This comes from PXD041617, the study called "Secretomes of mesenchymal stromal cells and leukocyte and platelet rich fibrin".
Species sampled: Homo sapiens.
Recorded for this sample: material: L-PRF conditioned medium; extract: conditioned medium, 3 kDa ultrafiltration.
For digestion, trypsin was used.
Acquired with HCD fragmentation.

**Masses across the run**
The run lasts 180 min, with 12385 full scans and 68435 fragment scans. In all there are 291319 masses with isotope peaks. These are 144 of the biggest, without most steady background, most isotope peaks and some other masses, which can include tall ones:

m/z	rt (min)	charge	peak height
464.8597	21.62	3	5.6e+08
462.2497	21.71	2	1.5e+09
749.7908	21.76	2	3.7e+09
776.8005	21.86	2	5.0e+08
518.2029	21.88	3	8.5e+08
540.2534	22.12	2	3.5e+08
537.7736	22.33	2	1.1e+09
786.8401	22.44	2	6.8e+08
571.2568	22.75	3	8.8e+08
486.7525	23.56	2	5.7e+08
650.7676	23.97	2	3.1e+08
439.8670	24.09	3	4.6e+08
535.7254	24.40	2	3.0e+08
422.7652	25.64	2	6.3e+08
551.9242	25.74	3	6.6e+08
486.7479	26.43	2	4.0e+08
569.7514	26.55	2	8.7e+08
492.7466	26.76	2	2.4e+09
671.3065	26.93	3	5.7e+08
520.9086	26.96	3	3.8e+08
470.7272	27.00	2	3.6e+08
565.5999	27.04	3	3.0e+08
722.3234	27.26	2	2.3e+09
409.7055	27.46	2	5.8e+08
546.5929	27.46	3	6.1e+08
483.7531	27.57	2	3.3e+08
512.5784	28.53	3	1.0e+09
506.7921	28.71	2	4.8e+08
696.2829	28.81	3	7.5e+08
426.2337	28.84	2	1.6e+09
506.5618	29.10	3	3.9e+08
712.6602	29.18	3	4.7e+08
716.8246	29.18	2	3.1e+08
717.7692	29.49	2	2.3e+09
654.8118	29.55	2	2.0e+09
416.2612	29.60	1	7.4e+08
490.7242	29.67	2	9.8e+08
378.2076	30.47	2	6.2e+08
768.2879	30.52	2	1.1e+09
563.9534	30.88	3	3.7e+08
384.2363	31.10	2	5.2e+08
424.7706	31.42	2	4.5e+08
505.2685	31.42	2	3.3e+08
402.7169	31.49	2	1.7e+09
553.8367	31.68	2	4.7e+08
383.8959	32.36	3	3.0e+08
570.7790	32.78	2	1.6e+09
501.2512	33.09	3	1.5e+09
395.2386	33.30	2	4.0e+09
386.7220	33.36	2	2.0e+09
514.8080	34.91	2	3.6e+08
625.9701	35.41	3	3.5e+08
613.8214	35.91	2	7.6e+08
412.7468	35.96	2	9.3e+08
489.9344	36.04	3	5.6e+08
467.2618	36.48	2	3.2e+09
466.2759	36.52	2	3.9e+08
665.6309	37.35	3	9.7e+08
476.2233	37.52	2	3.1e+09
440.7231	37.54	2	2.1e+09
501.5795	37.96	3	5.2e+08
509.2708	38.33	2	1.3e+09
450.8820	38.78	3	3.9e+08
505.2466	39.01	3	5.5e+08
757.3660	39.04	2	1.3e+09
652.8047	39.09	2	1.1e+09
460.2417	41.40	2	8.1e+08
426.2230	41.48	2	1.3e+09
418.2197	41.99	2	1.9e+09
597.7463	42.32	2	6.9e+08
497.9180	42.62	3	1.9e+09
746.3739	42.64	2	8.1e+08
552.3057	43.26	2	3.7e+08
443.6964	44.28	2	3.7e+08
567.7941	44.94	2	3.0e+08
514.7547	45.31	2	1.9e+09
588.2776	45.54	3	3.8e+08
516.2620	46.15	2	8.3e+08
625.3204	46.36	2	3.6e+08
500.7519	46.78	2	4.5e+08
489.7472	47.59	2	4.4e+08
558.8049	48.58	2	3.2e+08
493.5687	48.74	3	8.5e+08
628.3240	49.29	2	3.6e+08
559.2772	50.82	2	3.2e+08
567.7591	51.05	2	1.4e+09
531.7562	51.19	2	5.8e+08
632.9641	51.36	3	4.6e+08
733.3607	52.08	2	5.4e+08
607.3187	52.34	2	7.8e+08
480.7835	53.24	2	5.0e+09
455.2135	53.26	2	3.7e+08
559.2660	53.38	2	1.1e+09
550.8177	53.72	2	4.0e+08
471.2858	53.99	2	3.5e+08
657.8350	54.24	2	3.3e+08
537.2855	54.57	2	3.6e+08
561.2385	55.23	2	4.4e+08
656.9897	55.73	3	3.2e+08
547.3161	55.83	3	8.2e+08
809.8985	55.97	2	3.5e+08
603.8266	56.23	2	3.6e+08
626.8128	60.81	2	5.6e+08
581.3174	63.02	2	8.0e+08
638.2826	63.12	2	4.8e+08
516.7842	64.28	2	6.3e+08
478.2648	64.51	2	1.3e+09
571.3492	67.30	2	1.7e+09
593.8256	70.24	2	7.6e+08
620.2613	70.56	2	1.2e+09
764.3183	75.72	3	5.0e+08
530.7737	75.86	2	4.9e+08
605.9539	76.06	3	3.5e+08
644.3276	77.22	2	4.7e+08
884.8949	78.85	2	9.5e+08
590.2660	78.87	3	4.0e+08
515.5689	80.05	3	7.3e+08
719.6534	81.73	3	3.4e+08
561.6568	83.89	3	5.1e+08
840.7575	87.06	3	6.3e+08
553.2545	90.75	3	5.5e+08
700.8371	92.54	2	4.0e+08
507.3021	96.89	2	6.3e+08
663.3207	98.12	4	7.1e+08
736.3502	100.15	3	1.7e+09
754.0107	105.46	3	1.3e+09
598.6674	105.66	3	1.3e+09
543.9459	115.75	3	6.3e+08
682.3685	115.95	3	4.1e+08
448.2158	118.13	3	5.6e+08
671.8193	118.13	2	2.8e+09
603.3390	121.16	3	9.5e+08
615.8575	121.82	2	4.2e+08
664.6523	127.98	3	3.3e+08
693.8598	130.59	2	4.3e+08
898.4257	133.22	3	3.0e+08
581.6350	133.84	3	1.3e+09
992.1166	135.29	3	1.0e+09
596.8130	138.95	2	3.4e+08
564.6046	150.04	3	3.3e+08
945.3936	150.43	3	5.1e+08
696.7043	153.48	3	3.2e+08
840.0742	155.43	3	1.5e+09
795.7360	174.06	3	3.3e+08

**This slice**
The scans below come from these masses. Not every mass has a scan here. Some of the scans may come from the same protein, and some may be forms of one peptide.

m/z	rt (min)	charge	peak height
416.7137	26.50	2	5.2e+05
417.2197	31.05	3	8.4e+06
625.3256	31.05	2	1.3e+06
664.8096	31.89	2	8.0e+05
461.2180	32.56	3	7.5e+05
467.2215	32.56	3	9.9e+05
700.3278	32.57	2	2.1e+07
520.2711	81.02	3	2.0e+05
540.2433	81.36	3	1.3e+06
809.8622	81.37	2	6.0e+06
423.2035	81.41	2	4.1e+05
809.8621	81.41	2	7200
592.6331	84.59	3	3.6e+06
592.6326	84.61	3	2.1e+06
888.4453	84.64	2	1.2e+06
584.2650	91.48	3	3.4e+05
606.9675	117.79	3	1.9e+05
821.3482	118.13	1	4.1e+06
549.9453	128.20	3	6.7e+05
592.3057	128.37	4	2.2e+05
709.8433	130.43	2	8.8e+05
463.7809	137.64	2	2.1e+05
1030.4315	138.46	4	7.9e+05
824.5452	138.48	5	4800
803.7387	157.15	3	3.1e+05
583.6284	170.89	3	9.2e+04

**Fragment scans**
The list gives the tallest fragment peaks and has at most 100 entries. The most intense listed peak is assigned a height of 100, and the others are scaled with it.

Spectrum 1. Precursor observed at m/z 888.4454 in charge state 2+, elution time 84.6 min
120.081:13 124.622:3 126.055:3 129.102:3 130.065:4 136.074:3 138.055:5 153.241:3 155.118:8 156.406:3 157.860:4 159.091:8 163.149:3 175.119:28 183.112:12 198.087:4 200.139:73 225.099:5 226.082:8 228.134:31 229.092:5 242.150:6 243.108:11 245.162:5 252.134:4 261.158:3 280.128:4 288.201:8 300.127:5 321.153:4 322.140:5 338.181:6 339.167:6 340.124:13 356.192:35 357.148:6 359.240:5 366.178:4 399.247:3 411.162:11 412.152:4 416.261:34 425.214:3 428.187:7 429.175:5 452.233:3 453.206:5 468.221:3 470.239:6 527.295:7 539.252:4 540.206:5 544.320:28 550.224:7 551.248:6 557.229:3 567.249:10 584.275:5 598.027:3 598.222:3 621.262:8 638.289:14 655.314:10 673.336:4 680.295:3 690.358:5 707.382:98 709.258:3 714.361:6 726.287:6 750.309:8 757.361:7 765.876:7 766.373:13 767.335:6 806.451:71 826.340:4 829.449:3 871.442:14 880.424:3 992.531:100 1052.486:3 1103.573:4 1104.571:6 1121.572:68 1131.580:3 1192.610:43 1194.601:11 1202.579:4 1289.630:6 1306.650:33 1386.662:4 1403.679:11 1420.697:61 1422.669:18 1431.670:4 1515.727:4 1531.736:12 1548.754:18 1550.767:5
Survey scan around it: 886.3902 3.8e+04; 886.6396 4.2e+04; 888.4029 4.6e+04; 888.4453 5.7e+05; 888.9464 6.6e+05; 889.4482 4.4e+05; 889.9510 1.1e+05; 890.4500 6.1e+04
Interpreted peaks: 175.119 [y1], 288.201 [y2], 359.240 [y3], 416.261 [y4], 544.320 [y5], 707.382 [y6], 806.451 [y7], 992.531 [y8], 1121.572 [y9], 1192.610 [y10], 1306.650 [y11], 1420.697 [y12], 1548.754 [y13], 228.134 [b2], 356.192 [b3], 470.239 [b4], 584.275 [b5], 655.314 [b6], 527.295 [y5-NH3], 690.358 [y6-NH3], 1289.630 [y11-NH3], 1403.679 [y12-NH3], 1531.736 [y13-NH3], 765.876 [y13-H2O²⁺], 766.373 [y13-NH3²⁺], 338.181 [b3-H2O], 339.167 [b3-NH3], 453.206 [b4-NH3], 567.249 [b5-NH3], 638.289 [b6-NH3], 767.335 [b7-NH3], 1052.486 [b9-NH3], 200.139 [a2], 229.092 [internal NN], 242.150 [internal LQ], 243.108 [internal QN], 428.187 [internal QNNA], 429.175 [internal NNAE], 136.074 [Y immonium], 159.091 [W immonium]
Candidate peptides:
#1 NLQNNAEWVYQGAIR (high, 99%)

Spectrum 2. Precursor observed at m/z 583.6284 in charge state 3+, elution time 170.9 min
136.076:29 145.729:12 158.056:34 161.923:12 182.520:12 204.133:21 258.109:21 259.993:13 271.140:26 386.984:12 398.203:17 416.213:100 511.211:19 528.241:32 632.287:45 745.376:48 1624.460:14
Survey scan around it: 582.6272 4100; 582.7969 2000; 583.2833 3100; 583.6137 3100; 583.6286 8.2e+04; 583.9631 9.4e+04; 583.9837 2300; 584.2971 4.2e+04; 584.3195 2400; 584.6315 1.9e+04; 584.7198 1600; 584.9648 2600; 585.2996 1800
Interpreted peaks: 204.133 [y2], 416.213 [y4], 632.287 [y6], 745.376 [y7], 158.056 [b1], 271.140 [b2], 528.241 [b4], 398.203 [y4-H2O], 511.211 [b4-NH3], 258.109 [internal QE], 136.076 [Y immonium]
Candidate peptides:
#1 (+43.01)-NIQEYLSILTDPDGK (fairly high, 85%)

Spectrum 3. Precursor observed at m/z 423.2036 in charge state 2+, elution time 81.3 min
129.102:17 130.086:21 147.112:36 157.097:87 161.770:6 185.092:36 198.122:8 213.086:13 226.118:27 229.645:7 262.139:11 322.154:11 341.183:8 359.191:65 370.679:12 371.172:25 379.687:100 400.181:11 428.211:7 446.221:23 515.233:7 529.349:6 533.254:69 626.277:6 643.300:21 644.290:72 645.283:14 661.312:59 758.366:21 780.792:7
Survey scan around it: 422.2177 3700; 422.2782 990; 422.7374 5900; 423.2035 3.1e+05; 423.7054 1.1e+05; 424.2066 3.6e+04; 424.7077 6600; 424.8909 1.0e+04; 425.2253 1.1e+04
Interpreted peaks: 147.112 [y1], 262.139 [y2], 359.191 [y3], 446.221 [y4], 533.254 [y5], 661.312 [y6], 758.366 [y7], 379.687 [y7²⁺], 185.092 [b2], 400.181 [b4], 129.102 [y1-H2O], 130.086 [y1-NH3], 341.183 [y3-H2O], 428.211 [y4-H2O], 643.300 [y6-H2O], 644.290 [y6-NH3], 322.154 [y6-H2O²⁺], 370.679 [y7-H2O²⁺], 371.172 [y7-NH3²⁺], 157.097 [a2], 198.122 [internal PQ-CO], 213.086 [internal PD], 226.118 [internal PQ]
Candidate peptides:
#1 SPQSSPDK (high, 99%)

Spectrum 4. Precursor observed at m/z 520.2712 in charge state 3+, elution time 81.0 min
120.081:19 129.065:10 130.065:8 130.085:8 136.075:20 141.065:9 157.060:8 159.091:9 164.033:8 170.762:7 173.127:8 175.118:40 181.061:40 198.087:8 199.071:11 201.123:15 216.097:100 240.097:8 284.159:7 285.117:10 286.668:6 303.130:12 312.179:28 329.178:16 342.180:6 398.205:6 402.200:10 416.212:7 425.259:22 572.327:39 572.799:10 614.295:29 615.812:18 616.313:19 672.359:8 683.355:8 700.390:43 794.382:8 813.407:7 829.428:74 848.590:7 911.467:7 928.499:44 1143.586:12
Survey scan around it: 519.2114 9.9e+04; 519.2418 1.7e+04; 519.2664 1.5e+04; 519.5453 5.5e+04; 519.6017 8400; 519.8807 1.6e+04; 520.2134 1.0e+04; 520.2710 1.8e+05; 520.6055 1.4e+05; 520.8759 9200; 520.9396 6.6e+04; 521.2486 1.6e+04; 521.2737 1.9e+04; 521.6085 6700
Interpreted peaks: 175.118 [y1], 312.179 [y2], 425.259 [y3], 572.327 [y4], 286.668 [y4²⁺], 700.390 [y5], 829.428 [y6], 928.499 [y7], 1143.586 [y9], 615.812 [y10²⁺], 672.359 [y11²⁺], 216.097 [b2], 329.178 [b3], 416.212 [b4], 683.355 [y5-NH3], 342.180 [y5-NH3²⁺], 911.467 [y7-NH3], 198.087 [b2-H2O], 199.071 [b2-NH3], 398.205 [b4-H2O], 173.127 [internal LS-CO], 201.123 [internal LS], 285.117 [internal SSQ-H2O], 303.130 [internal SSQ], 402.200 [internal SSQV], 120.081 [F immonium], 616.313 [y10²⁺ 13C]
Candidate peptides:
#1 SQLSSQVEQFLHR (high, 99%)

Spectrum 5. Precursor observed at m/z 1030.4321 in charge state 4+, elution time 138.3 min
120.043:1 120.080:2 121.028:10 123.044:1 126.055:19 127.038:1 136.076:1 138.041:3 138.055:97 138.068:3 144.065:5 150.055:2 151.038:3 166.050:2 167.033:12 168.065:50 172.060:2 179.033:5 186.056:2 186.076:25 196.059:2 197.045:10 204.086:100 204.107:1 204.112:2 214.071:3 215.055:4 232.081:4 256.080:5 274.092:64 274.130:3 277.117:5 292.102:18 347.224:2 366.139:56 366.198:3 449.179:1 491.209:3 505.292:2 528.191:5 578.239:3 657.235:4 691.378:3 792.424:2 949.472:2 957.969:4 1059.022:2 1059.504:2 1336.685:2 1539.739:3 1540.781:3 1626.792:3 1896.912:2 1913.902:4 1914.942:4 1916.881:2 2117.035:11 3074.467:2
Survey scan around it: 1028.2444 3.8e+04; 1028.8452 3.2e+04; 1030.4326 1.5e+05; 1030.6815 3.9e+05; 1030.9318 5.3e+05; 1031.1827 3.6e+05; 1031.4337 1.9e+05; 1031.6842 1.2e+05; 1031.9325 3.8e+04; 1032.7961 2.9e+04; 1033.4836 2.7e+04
Interpreted peaks: 347.224 [y3], 505.292 [y5], 691.378 [y6], 792.424 [y7], 1336.685 [y12], 277.117 [b2], 491.209 [b4], 578.239 [b5], 138.055 [HexNAc fragment oxonium], 144.065 [HexNAc fragment oxonium], 168.065 [HexNAc-2H2O oxonium], 186.076 [HexNAc-H2O oxonium], 204.086 [HexNAc oxonium], 274.092 [NeuAc-H2O oxonium], 292.102 [NeuAc oxonium], 366.139 [HexHexNAc oxonium], 528.191 [Hex2HexNAc oxonium], 657.235 [HexHexNAcNeuAc oxonium], 1059.022 [Y1²⁺], 1913.902 [Y0], 2117.035 [Y1], 120.080 [F immonium], 136.076 [Y immonium]
Candidate peptides:
#1 FEVDSPVYN(+2204.77)ATWSASLK (fairly high, 90%)

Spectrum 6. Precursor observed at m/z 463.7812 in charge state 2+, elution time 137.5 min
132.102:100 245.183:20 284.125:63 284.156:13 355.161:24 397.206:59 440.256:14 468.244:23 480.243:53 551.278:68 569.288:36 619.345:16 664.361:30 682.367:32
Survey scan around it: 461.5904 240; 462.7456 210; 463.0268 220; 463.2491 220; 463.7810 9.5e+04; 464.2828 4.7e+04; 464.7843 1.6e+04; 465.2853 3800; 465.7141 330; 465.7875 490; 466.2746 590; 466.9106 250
Interpreted peaks: 132.102 [y1], 245.183 [y2], 355.161 [b4], 468.244 [b5], 569.288 [b6], 682.367 [b7], 551.278 [b6-H2O], 664.361 [b7-H2O], 397.206 [internal PGEL]
Candidate peptides:
#1 APGELTIIL (high, 98%)

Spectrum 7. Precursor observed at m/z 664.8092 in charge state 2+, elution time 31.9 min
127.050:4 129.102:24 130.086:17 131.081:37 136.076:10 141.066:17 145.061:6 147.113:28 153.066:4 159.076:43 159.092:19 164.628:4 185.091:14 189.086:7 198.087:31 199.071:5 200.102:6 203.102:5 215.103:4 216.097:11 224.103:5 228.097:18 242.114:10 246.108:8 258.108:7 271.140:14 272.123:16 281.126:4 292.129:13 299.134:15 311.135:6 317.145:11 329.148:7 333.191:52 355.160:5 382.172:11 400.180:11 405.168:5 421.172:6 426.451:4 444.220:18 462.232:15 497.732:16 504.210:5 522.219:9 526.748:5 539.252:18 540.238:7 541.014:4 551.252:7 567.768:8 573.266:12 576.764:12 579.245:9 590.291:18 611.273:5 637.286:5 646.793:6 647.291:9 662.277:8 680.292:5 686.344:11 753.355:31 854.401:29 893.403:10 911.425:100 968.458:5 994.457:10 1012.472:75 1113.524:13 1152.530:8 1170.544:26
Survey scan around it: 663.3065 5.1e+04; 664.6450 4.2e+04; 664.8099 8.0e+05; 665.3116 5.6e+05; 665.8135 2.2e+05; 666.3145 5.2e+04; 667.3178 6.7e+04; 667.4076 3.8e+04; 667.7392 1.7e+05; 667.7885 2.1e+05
Interpreted peaks: 147.113 [y1], 333.191 [y2], 462.232 [y3], 590.291 [y4], 753.355 [y5], 854.401 [y6], 911.425 [y7], 1012.472 [y8], 1113.524 [y9], 1170.544 [y10], 159.076 [b2], 216.097 [b3], 317.145 [b4], 129.102 [y1-H2O], 130.086 [y1-NH3], 444.220 [y3-H2O], 573.266 [y4-NH3], 994.457 [y8-H2O], 497.732 [y8-H2O²⁺], 1152.530 [y10-H2O], 576.764 [y10-H2O²⁺], 141.066 [b2-H2O], 198.087 [b3-H2O], 299.134 [b4-H2O], 400.180 [b5-H2O], 131.081 [a2], 127.050 [internal SG-H2O], 145.061 [internal SG], 185.091 [internal TT-H2O], 203.102 [internal TT], 228.097 [internal SGT-H2O], 246.108 [internal SGT], 258.108 [internal QE], 292.129 [internal YQ], 421.172 [internal YQE], 522.219 [internal TYQE], 136.076 [Y immonium], 159.092 [W immonium]
Candidate peptides:
#1 ASGTTGTYQEWK (high, 99%)

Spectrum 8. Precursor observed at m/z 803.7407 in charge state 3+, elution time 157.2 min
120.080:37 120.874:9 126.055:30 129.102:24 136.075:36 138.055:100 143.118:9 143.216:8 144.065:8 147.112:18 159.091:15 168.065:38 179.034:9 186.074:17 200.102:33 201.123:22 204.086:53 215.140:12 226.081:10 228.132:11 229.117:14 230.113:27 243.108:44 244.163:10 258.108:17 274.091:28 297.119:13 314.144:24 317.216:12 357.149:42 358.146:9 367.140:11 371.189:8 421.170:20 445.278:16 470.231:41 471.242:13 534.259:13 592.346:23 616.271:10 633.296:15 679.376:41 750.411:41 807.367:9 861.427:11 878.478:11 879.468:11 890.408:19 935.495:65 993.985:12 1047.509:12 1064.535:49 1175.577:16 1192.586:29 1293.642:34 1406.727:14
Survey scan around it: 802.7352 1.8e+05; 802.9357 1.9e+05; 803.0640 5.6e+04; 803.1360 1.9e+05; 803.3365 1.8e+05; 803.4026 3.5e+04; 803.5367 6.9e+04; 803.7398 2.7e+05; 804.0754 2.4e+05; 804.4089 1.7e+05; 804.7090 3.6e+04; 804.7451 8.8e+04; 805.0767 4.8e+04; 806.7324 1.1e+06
Interpreted peaks: 147.112 [y1], 317.216 [y3], 445.278 [y4], 592.346 [y5], 679.376 [y6], 750.411 [y7], 878.478 [y8], 935.495 [y9], 1064.535 [y10], 1192.586 [y11], 1293.642 [y12], 1406.727 [y13], 243.108 [b2], 357.149 [b3], 470.231 [b4], 633.296 [b5], 890.408 [b7], 129.102 [y1-H2O], 1047.509 [y10-NH3], 1175.577 [y11-NH3], 226.081 [b2-NH3], 616.271 [b5-NH3], 200.102 [internal QA], 215.140 [internal LT], 228.132 [internal NL], 230.113 [internal TQ], 258.108 [internal QE], 371.189 [internal QEL], 421.170 [internal YQE], 534.259 [internal LYQE], 120.080 [F immonium], 136.075 [Y immonium]
Candidate peptides:
#1 (+43.01)-AQNLYQELLTQEGQASFQGLK (medium, 80%)

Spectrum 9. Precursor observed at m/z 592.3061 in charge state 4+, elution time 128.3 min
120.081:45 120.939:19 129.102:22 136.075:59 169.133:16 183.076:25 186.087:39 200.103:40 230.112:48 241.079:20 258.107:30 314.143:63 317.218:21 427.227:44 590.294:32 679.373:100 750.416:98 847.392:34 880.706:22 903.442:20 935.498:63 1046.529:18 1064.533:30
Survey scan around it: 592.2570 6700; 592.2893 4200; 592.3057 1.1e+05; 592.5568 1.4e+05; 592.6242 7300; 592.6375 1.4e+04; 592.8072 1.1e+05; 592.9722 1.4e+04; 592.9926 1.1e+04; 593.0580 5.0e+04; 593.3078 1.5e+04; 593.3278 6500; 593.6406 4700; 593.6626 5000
Interpreted peaks: 317.218 [y3], 679.373 [y6], 750.416 [y7], 935.498 [y9], 1064.533 [y10], 200.103 [b2], 314.143 [b3], 427.227 [b4], 590.294 [b5], 847.392 [b7], 129.102 [y1-H2O], 1046.529 [y10-H2O], 183.076 [b2-NH3], 186.087 [internal GQ], 230.112 [internal TQ], 258.107 [internal QE], 120.081 [F immonium], 136.075 [Y immonium]
Candidate peptides:
#1 AQNLYQELLTQEGQASFQGLK (high, 99%)

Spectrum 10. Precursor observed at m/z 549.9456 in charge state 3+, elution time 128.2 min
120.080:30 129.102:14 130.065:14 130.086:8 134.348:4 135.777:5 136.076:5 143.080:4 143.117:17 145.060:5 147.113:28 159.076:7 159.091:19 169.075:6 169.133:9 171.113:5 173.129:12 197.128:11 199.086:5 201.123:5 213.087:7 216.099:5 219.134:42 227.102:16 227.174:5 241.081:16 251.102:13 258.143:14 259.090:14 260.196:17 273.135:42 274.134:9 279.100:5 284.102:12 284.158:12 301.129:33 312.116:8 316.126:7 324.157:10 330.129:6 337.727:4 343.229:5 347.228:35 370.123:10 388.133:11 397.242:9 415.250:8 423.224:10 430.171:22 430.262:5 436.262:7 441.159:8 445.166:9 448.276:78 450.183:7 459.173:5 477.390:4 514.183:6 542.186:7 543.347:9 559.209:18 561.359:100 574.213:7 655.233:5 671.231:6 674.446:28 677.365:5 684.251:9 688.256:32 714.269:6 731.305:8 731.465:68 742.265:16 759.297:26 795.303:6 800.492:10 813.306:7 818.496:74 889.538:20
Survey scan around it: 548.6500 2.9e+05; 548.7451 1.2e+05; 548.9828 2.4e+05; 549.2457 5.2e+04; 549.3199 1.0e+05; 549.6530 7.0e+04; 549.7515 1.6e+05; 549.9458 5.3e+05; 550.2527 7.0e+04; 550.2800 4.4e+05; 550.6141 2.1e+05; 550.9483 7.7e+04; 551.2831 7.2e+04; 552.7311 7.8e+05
Interpreted peaks: 147.113 [y1], 260.196 [y2], 347.228 [y3], 448.276 [y4], 561.359 [y5], 674.446 [y6], 337.727 [y6²⁺], 731.465 [y7], 818.496 [y8], 889.538 [y9], 301.129 [b2], 430.171 [b3], 559.209 [b4], 688.256 [b5], 759.297 [b6], 129.102 [y1-H2O], 130.086 [y1-NH3], 430.262 [y4-H2O], 543.347 [y5-H2O], 800.492 [y8-H2O], 436.262 [y9-H2O²⁺], 284.102 [b2-NH3], 542.186 [b4-NH3], 671.231 [b5-NH3], 742.265 [b6-NH3], 813.306 [b7-NH3], 273.135 [a2], 143.080 [internal AA], 143.117 [internal GL-CO], 145.060 [internal SG], 159.076 [internal AS], 171.113 [internal GL], 173.129 [internal SL-CO], 201.123 [internal SL], 216.099 [internal ASG], 227.174 [internal LL], 241.081 [internal EE-H2O], 258.143 [internal SGL], 259.090 [internal EE], 312.116 [internal EEA-H2O], 316.126 [internal WE], 330.129 [internal EEA], 370.123 [internal EEE-H2O], 388.133 [internal EEE], 459.173 [internal EEEA], 574.213 [internal WEEE], 159.091 [W immonium]
Candidate peptides:
#1 NWEEEAASGLLTSLK (high, 99%)

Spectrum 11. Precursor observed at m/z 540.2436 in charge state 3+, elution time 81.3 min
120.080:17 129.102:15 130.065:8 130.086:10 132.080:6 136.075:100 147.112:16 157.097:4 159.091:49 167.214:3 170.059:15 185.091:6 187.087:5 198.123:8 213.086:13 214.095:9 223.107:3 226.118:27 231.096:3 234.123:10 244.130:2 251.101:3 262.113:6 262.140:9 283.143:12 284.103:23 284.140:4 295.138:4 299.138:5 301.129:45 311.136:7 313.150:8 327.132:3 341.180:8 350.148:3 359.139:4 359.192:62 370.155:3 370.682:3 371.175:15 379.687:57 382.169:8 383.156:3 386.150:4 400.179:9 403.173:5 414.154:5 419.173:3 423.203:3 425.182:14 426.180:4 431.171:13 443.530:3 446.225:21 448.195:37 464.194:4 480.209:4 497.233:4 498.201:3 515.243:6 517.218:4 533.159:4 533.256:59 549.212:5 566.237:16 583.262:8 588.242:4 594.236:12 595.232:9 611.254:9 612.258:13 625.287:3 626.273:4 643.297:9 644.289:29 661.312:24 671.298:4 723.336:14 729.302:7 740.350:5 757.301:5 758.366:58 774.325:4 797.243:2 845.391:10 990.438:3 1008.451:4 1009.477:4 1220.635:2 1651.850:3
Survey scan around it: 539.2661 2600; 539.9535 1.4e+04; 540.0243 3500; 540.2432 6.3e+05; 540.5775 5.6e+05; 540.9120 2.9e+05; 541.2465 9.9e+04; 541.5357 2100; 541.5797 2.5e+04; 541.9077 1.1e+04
Relative to scan 3, the neutral mass is about 773.32 Da heavier. Shared peaks include that scan's y1, y2, y3, y4, y5, y6, y7 and y7²⁺.
Interpreted peaks: 147.112 [y1], 262.140 [y2], 359.192 [y3], 446.225 [y4], 533.256 [y5], 661.312 [y6], 758.366 [y7], 379.687 [y7²⁺], 845.391 [y8], 423.203 [y8²⁺], 1008.451 [y9], 301.129 [b2], 448.195 [b3], 611.254 [b4], 774.325 [b5], 129.102 [y1-H2O], 130.086 [y1-NH3], 244.130 [y2-H2O], 341.180 [y3-H2O], 515.243 [y5-H2O], 643.297 [y6-H2O], 644.289 [y6-NH3], 740.350 [y7-H2O], 370.682 [y7-H2O²⁺], 371.175 [y7-NH3²⁺], 990.438 [y9-H2O], 284.103 [b2-NH3], 431.171 [b3-NH3], 594.236 [b4-NH3], 757.301 [b5-NH3], 583.262 [a4], 157.097 [internal SP-CO], 185.091 [internal SP], 198.123 [internal PQ-CO], 213.086 [internal PD], 223.107 [internal YS-CO], 226.118 [internal PQ], 251.101 [internal YS], 283.143 [internal FY-CO], 295.138 [internal SPQ-H2O], 299.138 [internal YY-CO], 311.136 [internal FY], 313.150 [internal SPQ], 327.132 [internal YY], 400.179 [internal SPQS], 425.182 [internal NFY], 497.233 [internal PQSSP], 588.242 [internal NFYY], 612.258 [internal PQSSPD], 120.080 [F immonium], 136.075 [Y immonium], 159.091 [W immonium]
Candidate peptides:
#1 WNFYYSPQSSPDK (high, 99%)

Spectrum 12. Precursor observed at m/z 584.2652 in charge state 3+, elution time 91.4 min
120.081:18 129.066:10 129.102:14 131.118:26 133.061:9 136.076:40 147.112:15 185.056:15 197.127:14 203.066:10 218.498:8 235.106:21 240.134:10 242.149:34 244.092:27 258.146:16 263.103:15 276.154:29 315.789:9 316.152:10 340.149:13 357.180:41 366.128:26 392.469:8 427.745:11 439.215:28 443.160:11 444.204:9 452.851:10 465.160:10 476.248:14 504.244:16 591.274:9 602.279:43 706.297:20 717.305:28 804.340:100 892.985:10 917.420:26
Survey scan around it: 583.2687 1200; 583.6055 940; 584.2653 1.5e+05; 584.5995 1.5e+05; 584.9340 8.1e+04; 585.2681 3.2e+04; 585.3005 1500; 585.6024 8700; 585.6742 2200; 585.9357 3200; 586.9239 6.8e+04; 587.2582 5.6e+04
Interpreted peaks: 147.112 [y1], 276.154 [y2], 439.215 [y3], 602.279 [y4], 717.305 [y5], 804.340 [y6], 917.420 [y7], 242.149 [b2], 357.180 [b3], 504.244 [b4], 591.274 [b5], 706.297 [b6], 129.102 [y1-H2O], 258.146 [y2-H2O], 340.149 [b3-NH3], 476.248 [a4], 185.056 [internal SD-H2O], 203.066 [internal SD], 235.106 [internal FS], 244.092 [internal QD], 263.103 [internal DF], 366.128 [internal SDY], 444.204 [internal SDQL], 465.160 [internal DFSD], 120.081 [F immonium], 136.076 [Y immonium]
Candidate peptides:
#1 LQDFSDQLSDYYEK (high, 99%)

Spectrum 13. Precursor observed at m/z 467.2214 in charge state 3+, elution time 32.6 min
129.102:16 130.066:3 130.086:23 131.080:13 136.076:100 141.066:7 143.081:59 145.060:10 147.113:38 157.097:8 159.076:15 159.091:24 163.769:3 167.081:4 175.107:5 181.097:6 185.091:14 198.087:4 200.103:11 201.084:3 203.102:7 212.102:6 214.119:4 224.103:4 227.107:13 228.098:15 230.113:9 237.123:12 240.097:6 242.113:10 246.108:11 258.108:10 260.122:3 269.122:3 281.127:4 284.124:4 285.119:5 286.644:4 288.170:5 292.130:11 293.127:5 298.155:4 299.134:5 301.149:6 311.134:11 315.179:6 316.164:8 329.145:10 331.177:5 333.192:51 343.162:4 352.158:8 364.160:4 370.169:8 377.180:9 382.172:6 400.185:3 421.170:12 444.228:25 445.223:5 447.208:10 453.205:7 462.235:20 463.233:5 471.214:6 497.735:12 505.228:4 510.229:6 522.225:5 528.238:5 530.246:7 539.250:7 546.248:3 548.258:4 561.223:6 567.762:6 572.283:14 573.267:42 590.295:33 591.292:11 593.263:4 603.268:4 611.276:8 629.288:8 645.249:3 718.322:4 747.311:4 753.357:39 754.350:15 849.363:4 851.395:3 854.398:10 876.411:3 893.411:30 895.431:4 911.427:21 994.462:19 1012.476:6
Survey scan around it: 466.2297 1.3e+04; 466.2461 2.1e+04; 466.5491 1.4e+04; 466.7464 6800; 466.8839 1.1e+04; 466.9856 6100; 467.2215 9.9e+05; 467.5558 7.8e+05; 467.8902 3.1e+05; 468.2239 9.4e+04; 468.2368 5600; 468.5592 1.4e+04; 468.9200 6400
Relative to scan 7, this peptide measures about 71.04 Da heavier. Shared peaks include that scan's y1, y2, y3, y4, y5, y6, y7 and y8. Shifted by that mass: that scan's b2 to 230.113 (b3 here).
Interpreted peaks: 147.113 [y1], 333.192 [y2], 462.235 [y3], 590.295 [y4], 753.357 [y5], 377.180 [y5²⁺], 854.398 [y6], 911.427 [y7], 1012.476 [y8], 629.288 [y11²⁺], 143.081 [b2], 230.113 [b3], 546.248 [b7], 129.102 [y1-H2O], 130.086 [y1-NH3], 315.179 [y2-H2O], 316.164 [y2-NH3], 444.228 [y3-H2O], 572.283 [y4-H2O], 573.267 [y4-NH3], 286.644 [y4-H2O²⁺], 893.411 [y7-H2O], 447.208 [y7-H2O²⁺], 994.462 [y8-H2O], 497.735 [y8-H2O²⁺], 548.258 [y9-H2O²⁺], 212.102 [b3-H2O], 269.122 [b4-H2O], 370.169 [b5-H2O], 471.214 [b6-H2O], 528.238 [b7-H2O], 131.080 [internal AS-CO], 141.066 [internal AS-H2O], 145.060 [internal SG], 159.076 [internal AS], 175.107 [internal TT-CO], 185.091 [internal TT-H2O], 203.102 [internal TT], 228.098 [internal SGT-H2O], 240.097 [internal QE-H2O], 242.113 [internal GTT-H2O], 246.108 [internal SGT], 258.108 [internal QE], 260.122 [internal GTT], 292.130 [internal YQ], 421.170 [internal YQE], 136.076 [Y immonium], 159.091 [W immonium]
Candidate peptides:
#1 AASGTTGTYQEWK (high, 99%)

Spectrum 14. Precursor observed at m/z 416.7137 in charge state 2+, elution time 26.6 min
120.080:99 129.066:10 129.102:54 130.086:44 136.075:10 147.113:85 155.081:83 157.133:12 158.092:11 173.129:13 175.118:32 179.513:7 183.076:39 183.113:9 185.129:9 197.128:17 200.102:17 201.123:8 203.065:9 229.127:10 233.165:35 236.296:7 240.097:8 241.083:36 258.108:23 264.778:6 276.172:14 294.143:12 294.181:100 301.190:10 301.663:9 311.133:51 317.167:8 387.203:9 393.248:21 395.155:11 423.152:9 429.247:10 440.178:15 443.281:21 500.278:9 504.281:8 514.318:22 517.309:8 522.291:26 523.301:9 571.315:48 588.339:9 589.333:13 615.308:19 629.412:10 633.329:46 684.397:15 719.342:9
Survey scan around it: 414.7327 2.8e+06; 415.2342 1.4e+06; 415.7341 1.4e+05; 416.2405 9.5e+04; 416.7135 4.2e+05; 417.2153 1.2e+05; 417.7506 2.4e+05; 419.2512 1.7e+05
Interpreted peaks: 147.113 [y1], 294.181 [y2], 393.248 [y3], 522.291 [y4], 183.076 [b2], 311.133 [b3], 440.178 [b4], 129.102 [y1-H2O], 130.086 [y1-NH3], 276.172 [y2-H2O], 504.281 [y4-H2O], 633.329 [y5-NH3], 317.167 [y5-NH3²⁺], 423.152 [b4-NH3], 155.081 [a2], 200.102 [internal AQ], 240.097 [internal QE-H2O], 258.108 [internal QE], 120.080 [F immonium]
Candidate peptides:
#1 (-18.01)-EAQEVFK (medium, 75%)

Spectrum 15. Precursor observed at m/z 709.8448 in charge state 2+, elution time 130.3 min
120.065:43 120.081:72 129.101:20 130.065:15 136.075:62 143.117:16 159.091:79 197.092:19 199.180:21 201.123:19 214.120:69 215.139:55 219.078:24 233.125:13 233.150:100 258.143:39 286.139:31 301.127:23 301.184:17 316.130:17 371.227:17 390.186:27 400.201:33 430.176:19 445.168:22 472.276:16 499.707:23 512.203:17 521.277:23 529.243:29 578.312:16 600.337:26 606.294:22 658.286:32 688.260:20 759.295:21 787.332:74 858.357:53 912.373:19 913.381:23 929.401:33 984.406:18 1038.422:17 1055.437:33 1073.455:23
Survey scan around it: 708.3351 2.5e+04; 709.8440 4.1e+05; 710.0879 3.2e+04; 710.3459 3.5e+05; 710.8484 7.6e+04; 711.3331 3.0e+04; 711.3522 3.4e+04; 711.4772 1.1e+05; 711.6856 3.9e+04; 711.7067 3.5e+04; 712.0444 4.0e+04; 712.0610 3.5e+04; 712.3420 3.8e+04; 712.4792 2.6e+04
Interpreted peaks: 120.065 [y1], 233.150 [y2], 214.120 [b2], 400.201 [b3], 529.243 [b4], 658.286 [b5], 787.332 [b6], 858.357 [b7], 929.401 [b8], 1073.455 [b10], 215.139 [y2-H2O], 472.276 [y5-H2O], 197.092 [b2-NH3], 912.373 [b8-NH3], 1055.437 [b10-H2O], 258.143 [internal SGL], 316.130 [internal WE], 430.176 [internal NWE], 159.091 [W immonium]
Candidate peptides:
#1 VNWEEEAASGLLT (high, 99%)

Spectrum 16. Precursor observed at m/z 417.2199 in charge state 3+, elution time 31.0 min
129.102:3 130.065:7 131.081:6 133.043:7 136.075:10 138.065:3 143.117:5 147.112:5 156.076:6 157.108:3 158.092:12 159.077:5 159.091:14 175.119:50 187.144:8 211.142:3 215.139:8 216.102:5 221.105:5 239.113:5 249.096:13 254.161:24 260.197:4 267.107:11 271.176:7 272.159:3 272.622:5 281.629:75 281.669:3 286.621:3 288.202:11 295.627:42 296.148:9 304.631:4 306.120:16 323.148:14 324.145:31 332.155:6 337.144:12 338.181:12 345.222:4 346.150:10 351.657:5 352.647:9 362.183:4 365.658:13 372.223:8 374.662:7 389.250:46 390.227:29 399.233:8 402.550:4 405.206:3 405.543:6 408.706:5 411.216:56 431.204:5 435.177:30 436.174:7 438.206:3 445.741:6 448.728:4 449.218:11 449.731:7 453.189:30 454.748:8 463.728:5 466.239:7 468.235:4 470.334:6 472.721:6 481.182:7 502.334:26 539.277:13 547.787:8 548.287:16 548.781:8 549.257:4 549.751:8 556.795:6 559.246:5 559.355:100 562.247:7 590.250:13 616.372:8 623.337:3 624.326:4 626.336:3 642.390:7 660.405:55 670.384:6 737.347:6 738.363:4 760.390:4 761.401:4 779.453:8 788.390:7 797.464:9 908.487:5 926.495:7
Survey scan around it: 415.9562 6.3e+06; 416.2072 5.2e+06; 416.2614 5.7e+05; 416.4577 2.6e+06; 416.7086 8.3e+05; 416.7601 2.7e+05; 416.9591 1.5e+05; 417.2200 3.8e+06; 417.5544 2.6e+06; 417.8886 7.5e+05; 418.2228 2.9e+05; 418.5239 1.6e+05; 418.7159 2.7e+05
Interpreted peaks: 175.119 [y1], 288.202 [y2], 389.250 [y3], 502.334 [y4], 559.355 [y5], 660.405 [y6], 797.464 [y7], 399.233 [y7²⁺], 926.495 [y8], 556.795 [y9²⁺], 324.145 [b2], 453.189 [b3], 590.250 [b4], 295.627 [b4²⁺], 346.150 [b5²⁺], 374.662 [b6²⁺], 431.204 [b7²⁺], 157.108 [y1-H2O], 158.092 [y1-NH3], 271.176 [y2-NH3], 372.223 [y3-NH3], 642.390 [y6-H2O], 779.453 [y7-H2O], 390.227 [y7-H2O²⁺], 908.487 [y8-H2O], 454.748 [y8-H2O²⁺], 547.787 [y9-H2O²⁺], 548.287 [y9-NH3²⁺], 435.177 [b3-H2O], 286.621 [b4-H2O²⁺], 337.144 [b5-H2O²⁺], 365.658 [b6-H2O²⁺], 472.721 [b8-H2O²⁺], 296.148 [a2], 411.216 [prec-H2O³⁺], 131.081 [internal TG-CO], 159.077 [internal TG], 187.144 [internal LT-CO], 215.139 [internal LT], 221.105 [internal HT-H2O], 239.113 [internal HT], 249.096 [internal EH-H2O], 267.107 [internal EH], 272.159 [internal TGL], 159.091 [W immonium]
Candidate peptides:
#1 HWEHTGLTLR (high, 99%)

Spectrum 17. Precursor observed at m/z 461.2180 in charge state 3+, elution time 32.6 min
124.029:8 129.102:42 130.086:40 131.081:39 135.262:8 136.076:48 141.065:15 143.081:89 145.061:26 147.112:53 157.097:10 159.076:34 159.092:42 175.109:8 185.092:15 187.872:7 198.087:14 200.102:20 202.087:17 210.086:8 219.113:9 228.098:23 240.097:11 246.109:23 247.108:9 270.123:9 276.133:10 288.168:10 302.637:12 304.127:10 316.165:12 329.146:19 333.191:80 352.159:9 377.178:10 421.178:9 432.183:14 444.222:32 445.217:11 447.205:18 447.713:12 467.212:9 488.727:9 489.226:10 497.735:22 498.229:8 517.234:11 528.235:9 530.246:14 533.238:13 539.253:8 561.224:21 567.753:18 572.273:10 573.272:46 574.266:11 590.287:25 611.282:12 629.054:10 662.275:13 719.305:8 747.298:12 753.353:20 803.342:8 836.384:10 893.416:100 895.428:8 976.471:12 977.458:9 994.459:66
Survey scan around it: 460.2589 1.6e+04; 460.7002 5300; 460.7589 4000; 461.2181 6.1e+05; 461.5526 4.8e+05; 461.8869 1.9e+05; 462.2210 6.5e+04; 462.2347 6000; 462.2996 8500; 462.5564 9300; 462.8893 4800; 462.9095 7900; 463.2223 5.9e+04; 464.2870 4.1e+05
Against scan 13, the neutral mass is about 18.01 Da lighter. The peaks in common include scan 13's b2, y1, y2, y4, y5 and y5²⁺. Moved by the same mass: scan 13's y6 to 836.384, y7 to 893.416, y8 to 994.459.
Interpreted peaks: 147.112 [y1], 333.191 [y2], 590.287 [y4], 753.353 [y5], 377.178 [y5²⁺], 836.384 [y6], 893.416 [y7], 447.205 [y7²⁺], 994.459 [y8], 497.735 [y8²⁺], 143.081 [b2], 489.226 [b6], 129.102 [y1-H2O], 130.086 [y1-NH3], 316.165 [y2-NH3], 444.222 [y3-H2O], 572.273 [y4-H2O], 573.272 [y4-NH3], 976.471 [y8-H2O], 488.727 [y8-H2O²⁺], 539.253 [y9-H2O²⁺], 567.753 [y10-H2O²⁺], 528.235 [b7-H2O], 611.282 [b8-H2O], 131.081 [internal AS-CO], 141.065 [internal GT(-18.01)], 145.061 [internal SG], 159.076 [internal AS], 219.113 [internal T(-18.01)Y-CO], 228.098 [internal SGT-H2O], 246.109 [internal SGT], 247.108 [internal T(-18.01)Y], 304.127 [internal GT(-18.01)Y], 432.183 [internal GT(-18.01)YQ], 136.076 [Y immonium], 159.092 [W immonium]
Candidate peptides:
#1 AASGTTGT(-18.01)YQEWK (fairly high, 90%)

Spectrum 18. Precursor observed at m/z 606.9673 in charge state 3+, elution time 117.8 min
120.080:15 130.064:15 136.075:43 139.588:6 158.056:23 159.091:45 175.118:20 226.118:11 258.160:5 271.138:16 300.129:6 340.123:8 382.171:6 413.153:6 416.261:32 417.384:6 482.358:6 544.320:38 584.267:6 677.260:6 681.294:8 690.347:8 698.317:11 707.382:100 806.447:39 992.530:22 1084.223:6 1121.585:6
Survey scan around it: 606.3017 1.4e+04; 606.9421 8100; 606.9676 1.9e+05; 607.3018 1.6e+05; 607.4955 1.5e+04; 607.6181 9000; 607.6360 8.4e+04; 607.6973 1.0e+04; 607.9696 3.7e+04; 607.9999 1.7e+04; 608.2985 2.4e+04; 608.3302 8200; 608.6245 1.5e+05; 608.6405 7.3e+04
Relative to scan 1, this peptide measures about 43.00 Da heavier. Shared peaks include that scan's y1, y4, y5, y6, y7, y8 and y9. Shifted by that mass: scan 1's b2 to 271.138, b6 to 698.317.
Interpreted peaks: 175.118 [y1], 416.261 [y4], 544.320 [y5], 707.382 [y6], 806.447 [y7], 992.530 [y8], 1121.585 [y9], 158.056 [b1], 271.138 [b2], 698.317 [b6], 690.347 [y6-NH3], 382.171 [b3-NH3], 681.294 [b6-NH3], 300.129 [internal NNA], 136.075 [Y immonium], 159.091 [W immonium]
Candidate peptides:
#1 (+43.01)-NLQNNAEWVYQGAIR (fairly high, 85%)

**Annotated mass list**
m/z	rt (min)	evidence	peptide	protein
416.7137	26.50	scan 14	(-18.01)-EAQEVFK (uncertain)	APOB, if the peptide is right
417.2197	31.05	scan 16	HWEHTGLTLR	APOB
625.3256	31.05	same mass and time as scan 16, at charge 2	HWEHTGLTLR	APOB
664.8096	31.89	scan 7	ASGTTGTYQEWK	APOB
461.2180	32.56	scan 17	AASGTTGT(-18.01)YQEWK	APOB
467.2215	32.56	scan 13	AASGTTGTYQEWK	APOB
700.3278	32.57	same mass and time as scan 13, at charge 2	AASGTTGTYQEWK	APOB
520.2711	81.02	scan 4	SQLSSQVEQFLHR	APOB
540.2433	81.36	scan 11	WNFYYSPQSSPDK	APOB
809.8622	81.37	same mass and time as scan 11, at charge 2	WNFYYSPQSSPDK	APOB
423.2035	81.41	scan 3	SPQSSPDK	APOB
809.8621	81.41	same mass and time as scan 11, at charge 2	WNFYYSPQSSPDK	APOB
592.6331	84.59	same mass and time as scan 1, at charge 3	NLQNNAEWVYQGAIR	APOB
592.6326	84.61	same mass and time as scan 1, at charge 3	NLQNNAEWVYQGAIR	APOB
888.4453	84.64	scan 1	NLQNNAEWVYQGAIR	APOB
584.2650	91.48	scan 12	LQDFSDQLSDYYEK	APOB
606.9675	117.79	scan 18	(+43.01)-NLQNNAEWVYQGAIR	APOB
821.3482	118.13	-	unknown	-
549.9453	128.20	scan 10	NWEEEAASGLLTSLK	APOB
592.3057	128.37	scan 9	AQNLYQELLTQEGQASFQGLK	APOB
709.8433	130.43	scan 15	VNWEEEAASGLLT	APOB
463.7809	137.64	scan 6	APGELTIIL	APOB
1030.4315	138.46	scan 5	FEVDSPVYN(+2204.77)ATWSASLK	APOB
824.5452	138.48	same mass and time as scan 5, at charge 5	FEVDSPVYN(+2204.77)ATWSASLK	APOB
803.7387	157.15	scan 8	(+43.01)-AQNLYQELLTQEGQASFQGLK (uncertain)	APOB, if the peptide is right
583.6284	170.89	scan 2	(+43.01)-NIQEYLSILTDPDGK	APOB

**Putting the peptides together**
- Scans 1, 2, 3, 4, 5, 6, 7, 9, 10, 11, 12, 13, 15, 16, 17 and 18: 14 peptides of Apolipoprotein B-100 (APOB, P04114). These scans cover residues 3887-3903, 4022-4034, 4056-4071, 4089-4098, 4107-4121, 4133-4145, 4148-4168, 4434-4461, 4499-4512 and 4555-4563 of its 4563 residues. Scans 8 and 14 may belong here too.